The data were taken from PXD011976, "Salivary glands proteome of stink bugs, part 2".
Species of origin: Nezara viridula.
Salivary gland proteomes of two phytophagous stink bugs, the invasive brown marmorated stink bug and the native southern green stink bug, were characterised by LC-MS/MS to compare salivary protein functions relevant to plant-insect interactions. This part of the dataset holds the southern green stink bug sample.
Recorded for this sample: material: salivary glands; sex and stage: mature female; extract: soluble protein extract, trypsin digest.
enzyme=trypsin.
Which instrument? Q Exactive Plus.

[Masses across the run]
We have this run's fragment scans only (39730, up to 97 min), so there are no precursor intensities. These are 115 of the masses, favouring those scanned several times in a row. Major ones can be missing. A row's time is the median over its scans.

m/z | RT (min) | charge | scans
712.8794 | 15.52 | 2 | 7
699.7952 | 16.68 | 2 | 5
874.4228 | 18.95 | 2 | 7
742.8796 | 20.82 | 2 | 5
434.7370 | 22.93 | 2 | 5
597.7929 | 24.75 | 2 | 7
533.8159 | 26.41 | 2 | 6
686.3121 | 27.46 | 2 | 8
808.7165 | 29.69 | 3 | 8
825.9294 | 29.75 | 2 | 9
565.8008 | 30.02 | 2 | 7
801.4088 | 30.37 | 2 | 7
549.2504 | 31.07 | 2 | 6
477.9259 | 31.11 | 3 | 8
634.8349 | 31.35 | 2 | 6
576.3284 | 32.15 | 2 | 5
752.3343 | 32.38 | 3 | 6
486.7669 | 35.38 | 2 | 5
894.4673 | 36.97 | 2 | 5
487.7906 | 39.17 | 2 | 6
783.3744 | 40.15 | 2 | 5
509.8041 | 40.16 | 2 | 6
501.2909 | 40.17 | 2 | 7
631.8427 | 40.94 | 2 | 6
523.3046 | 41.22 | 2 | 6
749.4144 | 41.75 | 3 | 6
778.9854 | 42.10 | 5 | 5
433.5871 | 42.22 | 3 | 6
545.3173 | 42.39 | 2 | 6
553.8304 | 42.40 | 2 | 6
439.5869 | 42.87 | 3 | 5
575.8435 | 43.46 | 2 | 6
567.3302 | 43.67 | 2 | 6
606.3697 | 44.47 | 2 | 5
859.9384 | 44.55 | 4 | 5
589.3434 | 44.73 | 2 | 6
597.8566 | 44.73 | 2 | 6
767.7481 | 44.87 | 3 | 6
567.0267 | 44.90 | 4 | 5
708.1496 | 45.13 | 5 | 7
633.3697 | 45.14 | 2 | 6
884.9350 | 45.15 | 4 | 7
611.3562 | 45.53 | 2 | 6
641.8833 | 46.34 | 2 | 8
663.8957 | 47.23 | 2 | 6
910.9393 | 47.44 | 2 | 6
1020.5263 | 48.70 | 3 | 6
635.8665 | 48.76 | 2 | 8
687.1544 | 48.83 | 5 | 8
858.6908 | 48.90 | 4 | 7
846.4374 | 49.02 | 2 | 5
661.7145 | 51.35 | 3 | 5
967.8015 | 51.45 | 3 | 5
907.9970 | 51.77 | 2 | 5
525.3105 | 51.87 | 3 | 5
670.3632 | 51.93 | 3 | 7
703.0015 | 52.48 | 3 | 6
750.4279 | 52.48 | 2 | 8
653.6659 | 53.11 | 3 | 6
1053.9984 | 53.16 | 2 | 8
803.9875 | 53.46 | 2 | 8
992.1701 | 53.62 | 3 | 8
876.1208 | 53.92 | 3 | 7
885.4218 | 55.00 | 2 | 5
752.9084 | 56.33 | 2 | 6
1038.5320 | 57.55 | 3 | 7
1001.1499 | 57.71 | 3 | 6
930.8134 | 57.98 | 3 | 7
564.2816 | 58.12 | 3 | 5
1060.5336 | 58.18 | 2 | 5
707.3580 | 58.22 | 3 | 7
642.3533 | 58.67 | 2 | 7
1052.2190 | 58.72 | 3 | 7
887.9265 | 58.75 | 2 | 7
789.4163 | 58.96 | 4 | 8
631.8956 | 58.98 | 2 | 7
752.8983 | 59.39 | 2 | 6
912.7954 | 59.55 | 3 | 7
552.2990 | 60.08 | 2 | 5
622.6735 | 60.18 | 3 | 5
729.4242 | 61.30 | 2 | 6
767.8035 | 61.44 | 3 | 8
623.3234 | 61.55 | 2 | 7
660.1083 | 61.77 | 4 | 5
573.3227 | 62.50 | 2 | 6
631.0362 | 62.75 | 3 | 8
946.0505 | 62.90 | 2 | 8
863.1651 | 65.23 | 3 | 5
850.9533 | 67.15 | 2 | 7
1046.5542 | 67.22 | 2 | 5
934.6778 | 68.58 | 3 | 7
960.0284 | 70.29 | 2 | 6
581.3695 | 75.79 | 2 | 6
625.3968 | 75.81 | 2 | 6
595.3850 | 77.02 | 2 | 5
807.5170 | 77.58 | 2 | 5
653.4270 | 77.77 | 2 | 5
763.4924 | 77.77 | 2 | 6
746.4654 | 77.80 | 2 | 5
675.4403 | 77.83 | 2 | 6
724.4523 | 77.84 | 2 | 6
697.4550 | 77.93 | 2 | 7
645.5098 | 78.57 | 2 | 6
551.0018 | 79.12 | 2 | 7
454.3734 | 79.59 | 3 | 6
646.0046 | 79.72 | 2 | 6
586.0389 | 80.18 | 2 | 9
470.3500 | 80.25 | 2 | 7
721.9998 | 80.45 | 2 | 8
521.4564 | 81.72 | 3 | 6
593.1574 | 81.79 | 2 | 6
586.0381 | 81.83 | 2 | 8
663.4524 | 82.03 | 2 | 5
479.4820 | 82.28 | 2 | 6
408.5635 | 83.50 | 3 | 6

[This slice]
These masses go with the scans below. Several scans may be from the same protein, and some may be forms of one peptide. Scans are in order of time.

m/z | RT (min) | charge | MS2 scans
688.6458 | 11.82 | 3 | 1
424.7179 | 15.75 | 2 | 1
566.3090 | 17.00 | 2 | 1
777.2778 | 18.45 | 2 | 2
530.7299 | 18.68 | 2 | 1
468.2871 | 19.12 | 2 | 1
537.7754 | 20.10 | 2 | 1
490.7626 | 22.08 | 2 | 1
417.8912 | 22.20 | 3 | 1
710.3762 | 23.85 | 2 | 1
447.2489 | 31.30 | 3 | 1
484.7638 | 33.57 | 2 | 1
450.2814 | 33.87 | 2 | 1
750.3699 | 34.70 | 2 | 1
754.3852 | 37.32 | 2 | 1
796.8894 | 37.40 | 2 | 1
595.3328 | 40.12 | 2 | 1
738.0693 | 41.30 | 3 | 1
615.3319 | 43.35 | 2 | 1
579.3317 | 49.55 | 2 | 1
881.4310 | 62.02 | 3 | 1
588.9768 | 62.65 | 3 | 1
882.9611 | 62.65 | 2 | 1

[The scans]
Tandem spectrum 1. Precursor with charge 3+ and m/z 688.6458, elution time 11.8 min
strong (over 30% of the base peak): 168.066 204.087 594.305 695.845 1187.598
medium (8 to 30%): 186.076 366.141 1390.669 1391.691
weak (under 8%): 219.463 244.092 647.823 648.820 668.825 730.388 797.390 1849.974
Fragment assignments: nothing assigned
Assignment: unassigned

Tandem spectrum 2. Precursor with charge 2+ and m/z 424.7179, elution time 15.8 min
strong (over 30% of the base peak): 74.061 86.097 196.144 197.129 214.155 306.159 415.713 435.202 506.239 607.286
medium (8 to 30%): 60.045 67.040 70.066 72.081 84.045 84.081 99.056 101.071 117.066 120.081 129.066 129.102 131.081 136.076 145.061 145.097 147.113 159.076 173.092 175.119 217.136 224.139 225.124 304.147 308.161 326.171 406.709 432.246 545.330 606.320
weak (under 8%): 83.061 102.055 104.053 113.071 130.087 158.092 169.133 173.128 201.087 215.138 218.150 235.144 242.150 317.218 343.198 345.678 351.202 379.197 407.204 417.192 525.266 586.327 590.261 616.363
Fragment assignments: y1 = 175.119, y2 = 306.159, y3 = 435.202, y4 = 506.239, y5 = 607.286, y5++ = 304.147, b2 = 242.150, b3 = 343.198, y1-NH3 = 158.092, y3-H2O = 417.192, y5-NH3 = 590.261, b2-H2O = 224.139, b2-NH3 = 225.124, b3-NH3 = 326.171, b5-H2O = 525.266, a1 = 101.071, a2 = 214.155, prec-H2O++ = 415.713, internal-TA-CO = 145.097, internal-TA = 173.092, internal-IT-H2O = 197.129, internal-AE = 201.087, internal-IT = 215.138, Imm-T = 74.061, Imm-E-H2O = 84.045, Imm-L/I = 86.097, Imm-E = 102.055, Imm-M = 104.053
Assignment: QITAEMR
Probability: 99%
Source protein: E3 UFM1-protein ligase 1 homolog (NEZAVI_LOCUS2250, A0A9P0H1A9)

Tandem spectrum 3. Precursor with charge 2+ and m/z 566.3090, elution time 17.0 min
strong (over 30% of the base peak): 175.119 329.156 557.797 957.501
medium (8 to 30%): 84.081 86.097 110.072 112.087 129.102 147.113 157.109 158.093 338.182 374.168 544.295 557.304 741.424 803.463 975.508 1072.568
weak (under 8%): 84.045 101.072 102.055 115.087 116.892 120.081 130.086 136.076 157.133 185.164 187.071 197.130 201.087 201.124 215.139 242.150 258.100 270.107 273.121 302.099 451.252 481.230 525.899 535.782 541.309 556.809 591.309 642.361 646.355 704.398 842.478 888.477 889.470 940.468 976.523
Fragment assignments: y1 = 175.119, y5 = 591.309, y6 = 704.398, y7 = 803.463, y9 = 975.508, b3 = 329.156, b5 = 541.309, b6 = 642.361, b7 = 741.424, b8 = 842.478, b9 = 957.501, y1-H2O = 157.109, y1-NH3 = 158.093, y2-NH3 = 273.121, y3-NH3 = 374.168, b9-NH3 = 940.468, prec-H2O++ = 557.304, prec-NH3++ = 557.797, internal-IT-H2O = 197.130, internal-TV = 201.124, internal-IT = 215.139, Imm-L/I = 86.097, Imm-R-NH3 = 112.087
Assignment: RGDVITVTDR
Probability: 99%
Source protein: Uncharacterized protein (NEZAVI_LOCUS2214, A0A9P0E6Z1)

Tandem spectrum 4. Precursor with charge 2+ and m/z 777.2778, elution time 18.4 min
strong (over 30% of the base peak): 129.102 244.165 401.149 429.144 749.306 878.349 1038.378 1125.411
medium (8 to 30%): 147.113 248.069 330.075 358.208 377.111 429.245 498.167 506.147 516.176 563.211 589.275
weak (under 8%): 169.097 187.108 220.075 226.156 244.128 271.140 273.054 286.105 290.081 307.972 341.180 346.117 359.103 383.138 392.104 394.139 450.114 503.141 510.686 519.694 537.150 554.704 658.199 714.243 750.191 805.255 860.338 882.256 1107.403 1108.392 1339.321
Fragment assignments: nothing assigned
Assignment: none found

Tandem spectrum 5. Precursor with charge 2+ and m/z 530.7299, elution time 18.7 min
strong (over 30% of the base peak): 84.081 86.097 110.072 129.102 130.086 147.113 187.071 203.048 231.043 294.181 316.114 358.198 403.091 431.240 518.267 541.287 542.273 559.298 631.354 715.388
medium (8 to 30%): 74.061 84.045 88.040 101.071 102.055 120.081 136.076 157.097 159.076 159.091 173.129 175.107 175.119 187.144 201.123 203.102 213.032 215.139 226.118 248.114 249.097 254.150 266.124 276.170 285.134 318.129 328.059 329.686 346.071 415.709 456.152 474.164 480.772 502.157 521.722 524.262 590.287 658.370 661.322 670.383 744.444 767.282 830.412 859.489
Fragment assignments: y1 = 147.113, y2 = 294.181, y3 = 431.240, y4 = 559.298, y5 = 658.370, y5++ = 329.686, y6 = 715.388, y6++ = 358.198, y7 = 830.412, y7++ = 415.709, b2 = 231.043, b3 = 346.071, b4 = 403.091, b5 = 502.157, b7 = 767.282, y1-H2O = 129.102, y1-NH3 = 130.086, y2-H2O = 276.170, y4-H2O = 541.287, y4-NH3 = 542.273, b2-H2O = 213.032, b3-H2O = 328.059, a2 = 203.048, a5 = 474.164, prec-H2O++ = 521.722, internal-GV = 157.097, internal-QH = 266.124, internal-HF = 285.134, Imm-Q-NH3 = 84.045, Imm-K-NH3 = 84.081, Imm-D = 88.040, Imm-Q = 101.071, Imm-H = 110.072, Imm-F = 120.081
Assignment: C(+39.99)SDGVQHFK
Probability: 75%
Competing matches: something unlisted (25%)
Source protein: Uncharacterized protein (NEZAVI_LOCUS2214, A0A9P0E6Z1), if the peptide is right

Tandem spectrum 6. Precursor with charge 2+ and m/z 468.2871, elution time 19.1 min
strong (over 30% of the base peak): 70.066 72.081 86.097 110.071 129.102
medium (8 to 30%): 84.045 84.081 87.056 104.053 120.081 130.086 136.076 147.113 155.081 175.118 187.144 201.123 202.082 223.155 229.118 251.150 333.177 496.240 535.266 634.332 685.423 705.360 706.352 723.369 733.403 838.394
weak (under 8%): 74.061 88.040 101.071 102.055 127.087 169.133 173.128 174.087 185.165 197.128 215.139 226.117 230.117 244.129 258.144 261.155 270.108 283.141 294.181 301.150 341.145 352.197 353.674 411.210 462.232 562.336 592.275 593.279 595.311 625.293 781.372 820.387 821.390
Fragment assignments: y1 = 147.113, y2 = 261.155, y6 = 685.423, b2 = 251.150, b3 = 352.197, b5 = 562.336, y1-H2O = 129.102, y1-NH3 = 130.086, y2-NH3 = 244.129, a2 = 223.155, Imm-P = 70.066, Imm-T = 74.061, Imm-K-NH3 = 84.081, Imm-L/I = 86.097, Imm-N = 87.056, Imm-H = 110.071
Assignment: HITPLLNK
Probability: 99%
Source protein: E3 UFM1-protein ligase 1 homolog (NEZAVI_LOCUS2250, A0A9P0H1A9)

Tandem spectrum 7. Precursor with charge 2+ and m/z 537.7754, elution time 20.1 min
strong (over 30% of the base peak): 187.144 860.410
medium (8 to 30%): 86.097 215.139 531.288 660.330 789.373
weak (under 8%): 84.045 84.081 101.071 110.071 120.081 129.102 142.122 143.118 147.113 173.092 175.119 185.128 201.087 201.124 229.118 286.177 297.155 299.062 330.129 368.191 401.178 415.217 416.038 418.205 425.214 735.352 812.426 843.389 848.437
Fragment assignments: y1 = 175.119, y3 = 418.205, y4 = 531.288, y5 = 660.330, y6 = 789.373, y7 = 860.410, b2 = 215.139, b3 = 286.177, b4 = 415.217, y3-NH3 = 401.178, y7-NH3 = 843.389, a2 = 187.144, internal-AE-CO = 173.092, internal-IA = 185.128, internal-AE = 201.087, internal-AEE = 330.129, Imm-E-H2O = 84.045, Imm-L/I = 86.097
Assignment: TIAEEINER
Probability: 99%
Source protein: E3 UFM1-protein ligase 1 homolog (NEZAVI_LOCUS2250, A0A9P0H1A9)

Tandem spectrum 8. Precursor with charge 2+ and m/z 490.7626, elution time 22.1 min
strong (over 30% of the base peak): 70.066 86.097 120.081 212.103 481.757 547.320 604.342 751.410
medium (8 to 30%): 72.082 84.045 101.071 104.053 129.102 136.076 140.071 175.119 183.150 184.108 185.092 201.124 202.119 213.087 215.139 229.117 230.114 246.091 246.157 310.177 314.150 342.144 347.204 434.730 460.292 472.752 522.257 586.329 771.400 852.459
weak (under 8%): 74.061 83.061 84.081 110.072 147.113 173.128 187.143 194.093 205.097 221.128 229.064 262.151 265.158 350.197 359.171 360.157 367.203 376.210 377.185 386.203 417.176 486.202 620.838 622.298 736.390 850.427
Fragment assignments: y1 = 175.119, y2 = 246.157, y3 = 347.204, y4 = 460.292, y5 = 547.320, y6 = 604.342, y7 = 751.410, y7++ = 376.210, y8 = 852.459, b2 = 230.114, b3 = 377.185, y5-H2O++ = 265.158, y6-H2O = 586.329, y7-H2O++ = 367.203, b2-H2O = 212.103, b2-NH3 = 213.087, b3-H2O = 359.171, b3-NH3 = 360.157, b4-NH3 = 417.176, a1 = 101.071, a2 = 202.119, prec-H2O++ = 481.757, internal-SL-CO = 173.128, internal-LT-CO = 187.143, internal-SL = 201.124, internal-FG = 205.097, internal-LT = 215.139, Imm-T = 74.061, Imm-Q-NH3 = 84.045, Imm-L/I = 86.097, Imm-F = 120.081
Assignment: QTFGSLTAR
Probability: 99%
Source protein: E3 UFM1-protein ligase 1 homolog (NEZAVI_LOCUS2250, A0A9P0H1A9)

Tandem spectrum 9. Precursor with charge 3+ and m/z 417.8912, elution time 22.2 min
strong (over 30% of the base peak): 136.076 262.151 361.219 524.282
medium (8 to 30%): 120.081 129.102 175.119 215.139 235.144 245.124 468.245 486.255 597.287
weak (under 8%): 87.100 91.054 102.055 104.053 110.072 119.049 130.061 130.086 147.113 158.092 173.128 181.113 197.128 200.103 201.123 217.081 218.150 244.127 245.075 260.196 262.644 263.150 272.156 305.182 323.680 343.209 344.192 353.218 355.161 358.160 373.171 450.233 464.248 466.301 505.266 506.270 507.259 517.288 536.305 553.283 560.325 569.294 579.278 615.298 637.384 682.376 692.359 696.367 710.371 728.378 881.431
Fragment assignments: y1 = 175.119, y2 = 262.151, y3 = 361.219, y3++ = 181.113, y4 = 524.282, y4++ = 262.644, y7 = 881.431, y8++ = 505.266, b4 = 486.255, b5 = 615.298, b6 = 728.378, y1-NH3 = 158.092, y2-NH3 = 245.124, y3-H2O = 343.209, y3-NH3 = 344.192, y4-H2O = 506.270, y4-NH3 = 507.259, b3-H2O = 353.218, b4-H2O = 468.245, b5-H2O = 597.287, b6-H2O = 710.371, a1 = 102.055, a2 = 215.139, internal-DE-CO = 217.081, internal-KD = 244.127, internal-DE = 245.075, internal-KDE-H2O = 355.161, internal-DEL = 358.160, internal-KDE = 373.171, Imm-Y = 136.076
Assignment: EIKDELYVSR
Probability: 99%
Source protein: E3 UFM1-protein ligase 1 homolog (NEZAVI_LOCUS2250, A0A9P0H1A9)

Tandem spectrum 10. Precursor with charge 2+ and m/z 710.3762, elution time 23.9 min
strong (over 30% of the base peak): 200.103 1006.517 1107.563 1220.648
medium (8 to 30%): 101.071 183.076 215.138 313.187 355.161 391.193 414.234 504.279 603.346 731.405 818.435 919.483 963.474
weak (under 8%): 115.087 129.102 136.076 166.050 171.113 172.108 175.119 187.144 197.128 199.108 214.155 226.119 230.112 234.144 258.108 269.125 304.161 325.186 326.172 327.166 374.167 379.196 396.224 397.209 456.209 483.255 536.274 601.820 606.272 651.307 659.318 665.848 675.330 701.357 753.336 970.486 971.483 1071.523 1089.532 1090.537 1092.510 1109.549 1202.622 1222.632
Fragment assignments: y1 = 175.119, y2 = 304.161, y3 = 391.193, y4 = 504.279, y5 = 603.346, y6 = 731.405, y7 = 818.435, y8 = 919.483, y9 = 1006.517, y10 = 1107.563, y11 = 1220.648, b2 = 200.103, b3 = 313.187, b4 = 414.234, y3-NH3 = 374.167, y10-NH3 = 1090.537, y11-H2O++ = 601.820, y12-H2O++ = 665.848, b2-NH3 = 183.076, b4-H2O = 396.224, b4-NH3 = 397.209, b5-H2O = 483.255, a2 = 172.108, internal-LT-CO = 187.144, internal-LT-H2O = 197.128, internal-LT = 215.138, Imm-Q = 101.071
Assignment: AQLTSTSQVLSER
Probability: 99%
Source protein: E3 UFM1-protein ligase 1 homolog (NEZAVI_LOCUS2250, A0A9P0H1A9)

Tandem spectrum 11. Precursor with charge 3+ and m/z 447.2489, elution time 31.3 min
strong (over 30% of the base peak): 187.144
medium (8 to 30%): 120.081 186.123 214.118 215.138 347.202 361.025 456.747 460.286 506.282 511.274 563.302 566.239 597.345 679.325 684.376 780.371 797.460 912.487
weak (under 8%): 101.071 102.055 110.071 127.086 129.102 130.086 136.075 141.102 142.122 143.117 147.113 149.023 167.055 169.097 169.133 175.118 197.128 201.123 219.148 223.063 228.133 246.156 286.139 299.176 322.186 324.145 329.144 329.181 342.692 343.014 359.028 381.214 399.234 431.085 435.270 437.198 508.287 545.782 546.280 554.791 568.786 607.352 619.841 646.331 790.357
Fragment assignments: y1 = 175.118, y2 = 246.156, y3 = 347.202, y4 = 460.286, y5 = 597.345, y5++ = 299.176, y6 = 684.376, y6++ = 342.692, y7 = 797.460, y7++ = 399.234, y8 = 912.487, y8++ = 456.747, y9++ = 506.282, y10++ = 563.302, y11++ = 619.841, b2 = 215.138, b3 = 329.181, y10-NH3++ = 554.791, b2-H2O = 197.128, a2 = 187.144, internal-NV-CO = 186.123, internal-LS = 201.123, internal-NV = 214.118, internal-LN = 228.133, internal-NVD = 329.144, Imm-H = 110.071
Assignment: TLNVDLSHITAR
Probability: 99%
Source protein: E3 UFM1-protein ligase 1 homolog (NEZAVI_LOCUS2250, A0A9P0H1A9)

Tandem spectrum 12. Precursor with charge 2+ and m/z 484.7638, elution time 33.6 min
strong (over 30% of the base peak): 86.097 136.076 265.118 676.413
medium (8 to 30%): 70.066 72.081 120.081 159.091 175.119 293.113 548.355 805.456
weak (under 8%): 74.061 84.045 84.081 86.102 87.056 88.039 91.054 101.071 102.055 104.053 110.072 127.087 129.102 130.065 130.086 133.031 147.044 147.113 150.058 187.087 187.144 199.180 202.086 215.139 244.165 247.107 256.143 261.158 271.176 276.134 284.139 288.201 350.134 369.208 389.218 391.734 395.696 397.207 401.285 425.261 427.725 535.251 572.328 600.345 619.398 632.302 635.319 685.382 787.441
Fragment assignments: y1 = 175.119, y2 = 288.201, y3 = 401.285, y4 = 548.355, y5 = 619.398, y6 = 676.413, y7 = 805.456, b2 = 293.113, b3 = 350.134, y2-NH3 = 271.176, y7-H2O = 787.441, a2 = 265.118, internal-FL = 261.158, internal-GAF = 276.134, internal-GAFL = 389.218, Imm-E-H2O = 84.045, Imm-L/I = 86.097, Imm-E = 102.055, Imm-F = 120.081, Imm-Y = 136.076
Assignment: YEGAFLIR
Probability: 99%
Source protein: Uncharacterized protein (NEZAVI_LOCUS2214, A0A9P0E6Z1)

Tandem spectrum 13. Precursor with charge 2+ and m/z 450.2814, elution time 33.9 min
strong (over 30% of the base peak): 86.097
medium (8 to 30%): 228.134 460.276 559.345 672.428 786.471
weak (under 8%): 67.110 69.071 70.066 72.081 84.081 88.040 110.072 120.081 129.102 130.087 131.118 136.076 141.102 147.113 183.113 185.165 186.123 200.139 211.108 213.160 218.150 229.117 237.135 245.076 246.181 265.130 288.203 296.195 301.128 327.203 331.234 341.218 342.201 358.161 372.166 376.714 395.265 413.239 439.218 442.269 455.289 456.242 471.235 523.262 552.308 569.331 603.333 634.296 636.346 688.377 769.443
Fragment assignments: y1 = 147.113, y2 = 218.150, y3 = 331.234, y4 = 460.276, y5 = 559.345, y6 = 672.428, y7 = 786.471, b2 = 228.134, b3 = 341.218, b5 = 569.331, y1-H2O = 129.102, y1-NH3 = 130.087, y4-H2O = 442.269, y7-NH3 = 769.443, b2-NH3 = 211.108, b5-NH3 = 552.308, a2 = 200.139, internal-LV-CO = 185.165, internal-LV = 213.160, internal-VE = 229.117, internal-NLV = 327.203, internal-LVE = 342.201, internal-VELA = 413.239, internal-LVEL = 455.289, internal-NLVE = 456.242, Imm-V = 72.081, Imm-K-NH3 = 84.081, Imm-L/I = 86.097
Assignment: INLVELAK
Probability: 99%
Source protein: E3 UFM1-protein ligase 1 homolog (NEZAVI_LOCUS2250, A0A9P0H1A9)

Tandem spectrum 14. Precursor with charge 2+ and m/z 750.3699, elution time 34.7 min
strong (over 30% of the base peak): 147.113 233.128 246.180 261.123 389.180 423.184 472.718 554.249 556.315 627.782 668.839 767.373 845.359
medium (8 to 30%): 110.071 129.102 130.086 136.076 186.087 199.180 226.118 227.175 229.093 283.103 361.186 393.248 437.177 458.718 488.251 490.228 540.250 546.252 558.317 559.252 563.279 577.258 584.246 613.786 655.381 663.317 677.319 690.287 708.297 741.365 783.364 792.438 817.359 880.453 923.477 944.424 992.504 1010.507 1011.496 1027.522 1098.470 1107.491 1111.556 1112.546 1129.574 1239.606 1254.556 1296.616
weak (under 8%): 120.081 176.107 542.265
Fragment assignments: y1 = 147.113, y4 = 542.265, y6 = 767.373, y7 = 880.453, y8 = 1027.522, b2 = 186.087, y1-H2O = 129.102, y1-NH3 = 130.086, y8-NH3 = 1010.507, y9-NH3 = 1111.556, y11-NH3 = 1296.616, y12-NH3++ = 677.319, b3-NH3 = 283.103, prec-NH3++ = 741.365, Imm-F = 120.081, Imm-Y = 136.076
Assignment: QGNATFIPQMYTK selected as M+1
Probability: 80%
Competing matches: QGN(+0.98)ATFIPQMYTK (5%); something unlisted (15%)
Deamidation and a 13C precursor both add about 1 Da.
Source protein: E3 UFM1-protein ligase 1 homolog (NEZAVI_LOCUS2250, A0A9P0H1A9)

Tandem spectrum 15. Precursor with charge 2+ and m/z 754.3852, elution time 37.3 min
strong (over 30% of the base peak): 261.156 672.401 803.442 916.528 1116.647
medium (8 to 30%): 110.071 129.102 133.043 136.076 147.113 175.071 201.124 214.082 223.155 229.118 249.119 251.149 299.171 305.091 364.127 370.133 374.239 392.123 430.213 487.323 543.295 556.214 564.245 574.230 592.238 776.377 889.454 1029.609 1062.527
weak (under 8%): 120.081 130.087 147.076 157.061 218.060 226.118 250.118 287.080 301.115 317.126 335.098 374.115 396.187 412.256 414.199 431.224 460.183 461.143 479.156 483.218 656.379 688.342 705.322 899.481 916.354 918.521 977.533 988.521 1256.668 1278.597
Fragment assignments: y1 = 147.113, y2 = 261.156, y3 = 374.239, y4 = 487.323, y6 = 672.401, y7 = 803.442, y8 = 916.528, y9 = 1029.609, y10 = 1116.647, b2 = 175.071, b4 = 392.123, b5 = 479.156, b6 = 592.238, b7 = 705.322, y1-H2O = 129.102, y1-NH3 = 130.087, b2-H2O = 157.061, b3-H2O = 214.082, b4-H2O = 374.115, b5-H2O = 461.143, b6-H2O = 574.230, a2 = 147.076, a4 = 364.127, a6 = 564.245, internal-SI = 201.124, internal-GC(+57.02) = 218.060, internal-SGC(+57.02)-H2O = 287.080, internal-GQL = 299.171, internal-SGC(+57.02) = 305.091, internal-MGQ = 317.126, internal-GQLI = 412.256, internal-IMGQ = 430.213, Imm-C(cam) = 133.043
Assignment: SSGC(+57.02)SIIMGQLINK
Probability: 99%
Source protein: E3 UFM1-protein ligase 1 homolog (NEZAVI_LOCUS2250, A0A9P0H1A9)

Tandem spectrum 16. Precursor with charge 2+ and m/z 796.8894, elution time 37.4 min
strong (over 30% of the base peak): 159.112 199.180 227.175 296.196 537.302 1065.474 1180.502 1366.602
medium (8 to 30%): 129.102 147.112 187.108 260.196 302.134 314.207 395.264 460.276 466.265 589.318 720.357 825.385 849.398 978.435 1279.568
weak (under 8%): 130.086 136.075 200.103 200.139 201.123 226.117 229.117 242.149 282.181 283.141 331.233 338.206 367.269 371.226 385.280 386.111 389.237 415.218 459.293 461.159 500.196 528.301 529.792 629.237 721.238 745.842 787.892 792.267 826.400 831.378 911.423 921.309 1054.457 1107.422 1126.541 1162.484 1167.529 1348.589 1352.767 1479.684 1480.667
Fragment assignments: y1 = 147.112, y2 = 260.196, y3 = 389.237, y4 = 460.276, y5 = 589.318, y6 = 720.357, y7 = 849.398, y8 = 978.435, y9 = 1065.474, y10 = 1180.502, y11 = 1279.568, y12 = 1366.602, y13 = 1479.684, b2 = 227.175, b3 = 314.207, b5 = 528.301, y1-H2O = 129.102, y1-NH3 = 130.086, y3-H2O = 371.226, y10-H2O = 1162.484, y12-H2O = 1348.589, b3-H2O = 296.196, b4-H2O = 395.264, a2 = 199.180, internal-SV-CO = 159.112, internal-SV = 187.108, internal-LS = 201.123, internal-SVD = 302.134, internal-LSVD = 415.218
Assignment: LLSVDSEEMEAELK
Probability: 99%
Source protein: E3 UFM1-protein ligase 1 homolog (NEZAVI_LOCUS2250, A0A9P0H1A9)

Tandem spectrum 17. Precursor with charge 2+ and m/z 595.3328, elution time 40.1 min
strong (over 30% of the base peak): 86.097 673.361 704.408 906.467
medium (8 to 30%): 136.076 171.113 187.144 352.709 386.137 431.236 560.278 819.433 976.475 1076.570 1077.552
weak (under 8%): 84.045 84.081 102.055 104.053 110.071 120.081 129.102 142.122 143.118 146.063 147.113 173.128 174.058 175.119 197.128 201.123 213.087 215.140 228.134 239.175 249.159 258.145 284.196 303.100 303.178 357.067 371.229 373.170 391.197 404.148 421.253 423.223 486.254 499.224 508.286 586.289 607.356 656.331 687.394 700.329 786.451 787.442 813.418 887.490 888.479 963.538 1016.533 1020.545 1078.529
Fragment assignments: y1 = 175.119, y3 = 421.253, y4 = 508.286, y5 = 607.356, y6 = 704.408, y6++ = 352.709, y7 = 819.433, y8 = 906.467, y10 = 1076.570, b2 = 171.113, b3 = 284.196, b4 = 371.229, b5 = 486.254, a2 = 143.118, internal-IS-CO = 173.128, internal-PV = 197.128, internal-IS = 201.123, internal-DP = 213.087, internal-GIS = 258.145, internal-GISD = 373.170, Imm-L/I = 86.097, Imm-F = 120.081
Assignment: LGISDPVSFVR
Probability: 99%
Source protein: E3 UFM1-protein ligase 1 homolog (NEZAVI_LOCUS2250, A0A9P0H1A9)

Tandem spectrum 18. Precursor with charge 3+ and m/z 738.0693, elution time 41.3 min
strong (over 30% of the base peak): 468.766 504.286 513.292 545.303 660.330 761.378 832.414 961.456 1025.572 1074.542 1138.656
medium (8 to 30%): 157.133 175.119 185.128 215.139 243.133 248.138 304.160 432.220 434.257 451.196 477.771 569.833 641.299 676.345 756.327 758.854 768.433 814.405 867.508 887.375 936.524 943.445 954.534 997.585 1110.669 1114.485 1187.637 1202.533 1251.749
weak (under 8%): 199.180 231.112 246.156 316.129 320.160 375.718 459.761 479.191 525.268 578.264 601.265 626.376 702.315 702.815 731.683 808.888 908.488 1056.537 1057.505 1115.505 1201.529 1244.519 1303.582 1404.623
Fragment assignments: y1 = 175.119, y2 = 304.160, y3 = 432.220, y4 = 545.303, y5 = 660.330, y6 = 761.378, y7 = 832.414, y8 = 961.456, y9 = 1074.542, y10 = 1187.637, b2 = 185.128, b7 = 768.433, b8 = 867.508, b8++ = 434.257, b9 = 954.534, b9++ = 477.771, b10 = 1025.572, b10++ = 513.292, b11 = 1138.656, b11++ = 569.833, b12 = 1251.749, b12++ = 626.376, y7-H2O = 814.405, y8-H2O = 943.445, y9-H2O = 1056.537, y9-NH3 = 1057.505, b7-H2O++ = 375.718, b9-H2O = 936.524, b9-H2O++ = 468.766, b10-H2O++ = 504.286, a2 = 157.133, a11 = 1110.669, internal-LT = 215.139, internal-LE = 243.133
Assignment: ALTRPTQVSAILEATDLQER
Probability: 99%
Source protein: E3 UFM1-protein ligase 1 homolog (NEZAVI_LOCUS2250, A0A9P0H1A9)
Probable second peptide in the scan: QFGYVVLTTSGGIMDHEEAR (3+), giving y2 = 246.156, y5 = 641.299, y6 = 756.327, b8 = 908.488, y11 = 1201.529

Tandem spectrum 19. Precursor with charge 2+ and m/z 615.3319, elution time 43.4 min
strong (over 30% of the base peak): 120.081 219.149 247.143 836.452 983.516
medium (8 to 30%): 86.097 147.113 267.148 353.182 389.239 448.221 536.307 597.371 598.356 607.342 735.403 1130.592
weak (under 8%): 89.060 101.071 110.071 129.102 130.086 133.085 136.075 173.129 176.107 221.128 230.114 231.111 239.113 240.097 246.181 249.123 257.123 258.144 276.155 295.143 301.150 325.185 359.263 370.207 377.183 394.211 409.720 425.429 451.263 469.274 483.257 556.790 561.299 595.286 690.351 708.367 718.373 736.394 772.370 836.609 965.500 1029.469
Fragment assignments: y1 = 147.113, y2 = 276.155, y3 = 389.239, y4 = 536.307, y5 = 607.342, y6 = 735.403, y7 = 836.452, y8 = 983.516, y9 = 1130.592, b2 = 247.143, b3 = 394.211, y1-H2O = 129.102, y1-NH3 = 130.086, y2-H2O = 258.144, y6-NH3 = 718.373, y7-H2O++ = 409.720, y8-H2O = 965.500, y8-H2O++ = 483.257, y9-H2O++ = 556.790, a2 = 219.149, internal-FT-CO = 221.128, internal-TQ = 230.114, internal-FT-H2O = 231.111, internal-FT = 249.123, internal-FF-CO = 267.148, internal-FF = 295.143, internal-TQA = 301.150, internal-FTQ = 377.183, internal-FTQA = 448.221, Imm-L/I = 86.097, Imm-Q = 101.071, Imm-F = 120.081
Assignment: VFFTQAFIEK
Probability: 99%
Source protein: E3 UFM1-protein ligase 1 homolog (NEZAVI_LOCUS2250, A0A9P0H1A9)

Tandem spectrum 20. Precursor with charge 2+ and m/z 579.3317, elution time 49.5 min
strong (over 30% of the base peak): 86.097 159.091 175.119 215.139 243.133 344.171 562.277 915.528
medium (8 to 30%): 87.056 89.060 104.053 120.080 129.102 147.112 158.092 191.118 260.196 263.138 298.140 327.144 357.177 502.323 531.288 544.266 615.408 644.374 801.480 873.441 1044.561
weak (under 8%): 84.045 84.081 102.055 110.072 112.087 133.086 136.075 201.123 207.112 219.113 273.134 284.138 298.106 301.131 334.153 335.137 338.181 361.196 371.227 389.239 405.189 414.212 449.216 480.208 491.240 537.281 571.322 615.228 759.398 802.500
Fragment assignments: y1 = 147.112, y2 = 260.196, y3 = 389.239, y4 = 502.323, y5 = 615.408, y6 = 801.480, y7 = 915.528, y8 = 1044.561, b2 = 243.133, b3 = 357.177, y1-H2O = 129.102, y3-H2O = 371.227, a2 = 215.139, internal-NW-CO = 273.134, internal-NW = 301.131, internal-NWL = 414.212, Imm-E-H2O = 84.045, Imm-K-NH3 = 84.081, Imm-L/I = 86.097, Imm-N = 87.056, Imm-E = 102.055, Imm-W = 159.091
Assignment: LENWLLELK
Probability: 99%
Source protein: E3 UFM1-protein ligase 1 homolog (NEZAVI_LOCUS2250, A0A9P0H1A9)

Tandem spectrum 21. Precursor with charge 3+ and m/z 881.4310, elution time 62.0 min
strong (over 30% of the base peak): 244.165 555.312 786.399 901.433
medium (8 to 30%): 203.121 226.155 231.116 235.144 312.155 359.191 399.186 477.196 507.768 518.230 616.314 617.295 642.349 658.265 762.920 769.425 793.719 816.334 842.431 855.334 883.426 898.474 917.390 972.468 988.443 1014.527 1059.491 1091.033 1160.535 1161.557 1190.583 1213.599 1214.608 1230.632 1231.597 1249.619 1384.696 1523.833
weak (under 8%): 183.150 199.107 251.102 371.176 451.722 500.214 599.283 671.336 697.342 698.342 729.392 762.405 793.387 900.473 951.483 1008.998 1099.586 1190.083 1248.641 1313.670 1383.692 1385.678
Fragment assignments: y2 = 244.165, y3 = 359.191, y5 = 555.312, y6 = 642.349, y8 = 786.399, y10 = 972.468, y11 = 1059.491, y12 = 1160.535, y13 = 1231.597, b2 = 231.116, b5 = 518.230, b6 = 617.295, b9 = 901.433, b10 = 1014.527, b12 = 1248.641, y2-H2O = 226.155, b4-H2O = 371.176, b5-H2O = 500.214, b6-H2O = 599.283, b7-H2O = 698.342, b9-H2O = 883.426, b12-H2O = 1230.632, a2 = 203.121, internal-SY = 251.102, internal-PVD = 312.155, internal-SPVD = 399.186
Assignment: MVGTEVVNAIFSYATSADGSSPVDPK
Probability: 99%
Source protein: E3 UFM1-protein ligase 1 homolog (NEZAVI_LOCUS2250, A0A9P0H1A9)

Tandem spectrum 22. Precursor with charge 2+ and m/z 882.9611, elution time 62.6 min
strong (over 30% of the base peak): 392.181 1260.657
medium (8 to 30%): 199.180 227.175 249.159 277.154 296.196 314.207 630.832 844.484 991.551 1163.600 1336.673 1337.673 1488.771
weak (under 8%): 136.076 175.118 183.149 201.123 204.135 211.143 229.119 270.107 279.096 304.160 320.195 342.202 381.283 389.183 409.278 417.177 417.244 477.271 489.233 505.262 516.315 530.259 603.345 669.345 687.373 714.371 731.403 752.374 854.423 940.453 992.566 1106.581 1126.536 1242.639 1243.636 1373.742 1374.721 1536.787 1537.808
Fragment assignments: y1 = 175.118, y2 = 304.160, y3 = 417.244, y4 = 516.315, y5 = 603.345, y6 = 731.403, y7 = 844.484, y8 = 991.551, y9 = 1106.581, y10 = 1163.600, y11 = 1260.657, y11++ = 630.832, y12 = 1373.742, y12++ = 687.373, y13 = 1488.771, b2 = 277.154, b3 = 392.181, b4 = 505.262, y6-NH3 = 714.371, y11-H2O = 1242.639, y11-NH3 = 1243.636, a2 = 249.159, a4 = 477.271, internal-LP-CO = 183.149, internal-DL-CO = 201.123, internal-LP = 211.143, internal-DL = 229.119, internal-PGD = 270.107, internal-YD = 279.096, internal-VLE = 342.202, internal-PGDF = 417.177, internal-YDLP = 489.233, internal-PGDFL = 530.259, Imm-Y = 136.076
Assignment: LYDLPGDFLQSVLER
Probability: 99%
Source protein: E3 UFM1-protein ligase 1 homolog (NEZAVI_LOCUS2250, A0A9P0H1A9)
Probable second peptide in the scan: LISLPLWSTFQC(+57.02)LGK (2+), giving y2 = 204.135, b2 = 227.175, b3 = 314.207, y6 = 752.374, y8 = 940.453, y9 = 1126.536, y11 = 1336.673, y13 = 1536.787

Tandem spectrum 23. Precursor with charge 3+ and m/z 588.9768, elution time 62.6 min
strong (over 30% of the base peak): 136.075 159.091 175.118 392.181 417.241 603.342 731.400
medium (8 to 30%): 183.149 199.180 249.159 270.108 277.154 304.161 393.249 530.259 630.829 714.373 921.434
The same neutral mass as scan 22, in a different charge state and at about the same time. Shared peaks include scan 22's b2, b3, y1, y2, y3, y5, y6 and y11++.
Fragment assignments: y1 = 175.118, y2 = 304.161, y3 = 417.241, y5 = 603.342, y6 = 731.400, y11++ = 630.829, b2 = 277.154, b3 = 392.181, b8 = 921.434, y6-NH3 = 714.373, a2 = 249.159, internal-PGD = 270.108, internal-PGDFL = 530.259, Imm-Y = 136.075
Assignment: LYDLPGDFLQSVLER
Probability: 99%
Source protein: E3 UFM1-protein ligase 1 homolog (NEZAVI_LOCUS2250, A0A9P0H1A9)

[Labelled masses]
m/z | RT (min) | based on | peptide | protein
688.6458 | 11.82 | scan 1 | no label | -
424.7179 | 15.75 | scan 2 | QITAEMR | E3 UFM1-protein ligase 1 homolog (A0A9P0H1A9)
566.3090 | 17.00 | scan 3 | RGDVITVTDR | Uncharacterized protein (A0A9P0E6Z1)
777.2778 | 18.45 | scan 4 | no label | -
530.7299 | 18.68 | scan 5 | C(+39.99)SDGVQHFK (uncertain) | Uncharacterized protein (A0A9P0E6Z1), if the peptide is right
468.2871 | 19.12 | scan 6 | HITPLLNK | E3 UFM1-protein ligase 1 homolog (A0A9P0H1A9)
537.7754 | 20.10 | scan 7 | TIAEEINER | E3 UFM1-protein ligase 1 homolog (A0A9P0H1A9)
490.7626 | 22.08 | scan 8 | QTFGSLTAR | E3 UFM1-protein ligase 1 homolog (A0A9P0H1A9)
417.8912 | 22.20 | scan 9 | EIKDELYVSR | E3 UFM1-protein ligase 1 homolog (A0A9P0H1A9)
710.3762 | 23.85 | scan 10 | AQLTSTSQVLSER | E3 UFM1-protein ligase 1 homolog (A0A9P0H1A9)
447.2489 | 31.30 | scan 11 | TLNVDLSHITAR | E3 UFM1-protein ligase 1 homolog (A0A9P0H1A9)
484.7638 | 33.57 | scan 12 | YEGAFLIR | Uncharacterized protein (A0A9P0E6Z1)
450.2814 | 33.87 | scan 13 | INLVELAK | E3 UFM1-protein ligase 1 homolog (A0A9P0H1A9)
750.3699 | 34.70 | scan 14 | QGNATFIPQMYTK selected as M+1 (uncertain) | E3 UFM1-protein ligase 1 homolog (A0A9P0H1A9)
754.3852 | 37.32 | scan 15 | SSGC(+57.02)SIIMGQLINK | E3 UFM1-protein ligase 1 homolog (A0A9P0H1A9)
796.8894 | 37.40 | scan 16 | LLSVDSEEMEAELK | E3 UFM1-protein ligase 1 homolog (A0A9P0H1A9)
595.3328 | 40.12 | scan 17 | LGISDPVSFVR | E3 UFM1-protein ligase 1 homolog (A0A9P0H1A9)
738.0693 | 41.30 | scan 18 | ALTRPTQVSAILEATDLQER | E3 UFM1-protein ligase 1 homolog (A0A9P0H1A9)
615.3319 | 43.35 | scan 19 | VFFTQAFIEK | E3 UFM1-protein ligase 1 homolog (A0A9P0H1A9)
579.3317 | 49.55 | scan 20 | LENWLLELK | E3 UFM1-protein ligase 1 homolog (A0A9P0H1A9)
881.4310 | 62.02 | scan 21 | MVGTEVVNAIFSYATSADGSSPVDPK | E3 UFM1-protein ligase 1 homolog (A0A9P0H1A9)
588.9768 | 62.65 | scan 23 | LYDLPGDFLQSVLER | E3 UFM1-protein ligase 1 homolog (A0A9P0H1A9)
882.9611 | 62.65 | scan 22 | LYDLPGDFLQSVLER | E3 UFM1-protein ligase 1 homolog (A0A9P0H1A9)

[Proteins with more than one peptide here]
- Scans 2, 6, 7, 8, 9, 10, 11, 13, 14, 15, 16, 17, 18, 19, 20, 21, 22 and 23: 17 peptides of E3 UFM1-protein ligase 1 homolog (NEZAVI_LOCUS2250, A0A9P0H1A9). These scans cover residues 19-31, 66-75, 78-97, 104-117, 122-130, 145-159, 176-185, 196-215, 229-250, 274-284, 503-510, 542-550, 575-607 and 737-750 of its 775 residues.
- Scans 3 and 12: 2 peptides of Uncharacterized protein (NEZAVI_LOCUS2214, A0A9P0E6Z1). These scans cover residues 78-85 and 175-184 of its 212 residues. Scan 5 may belong here too.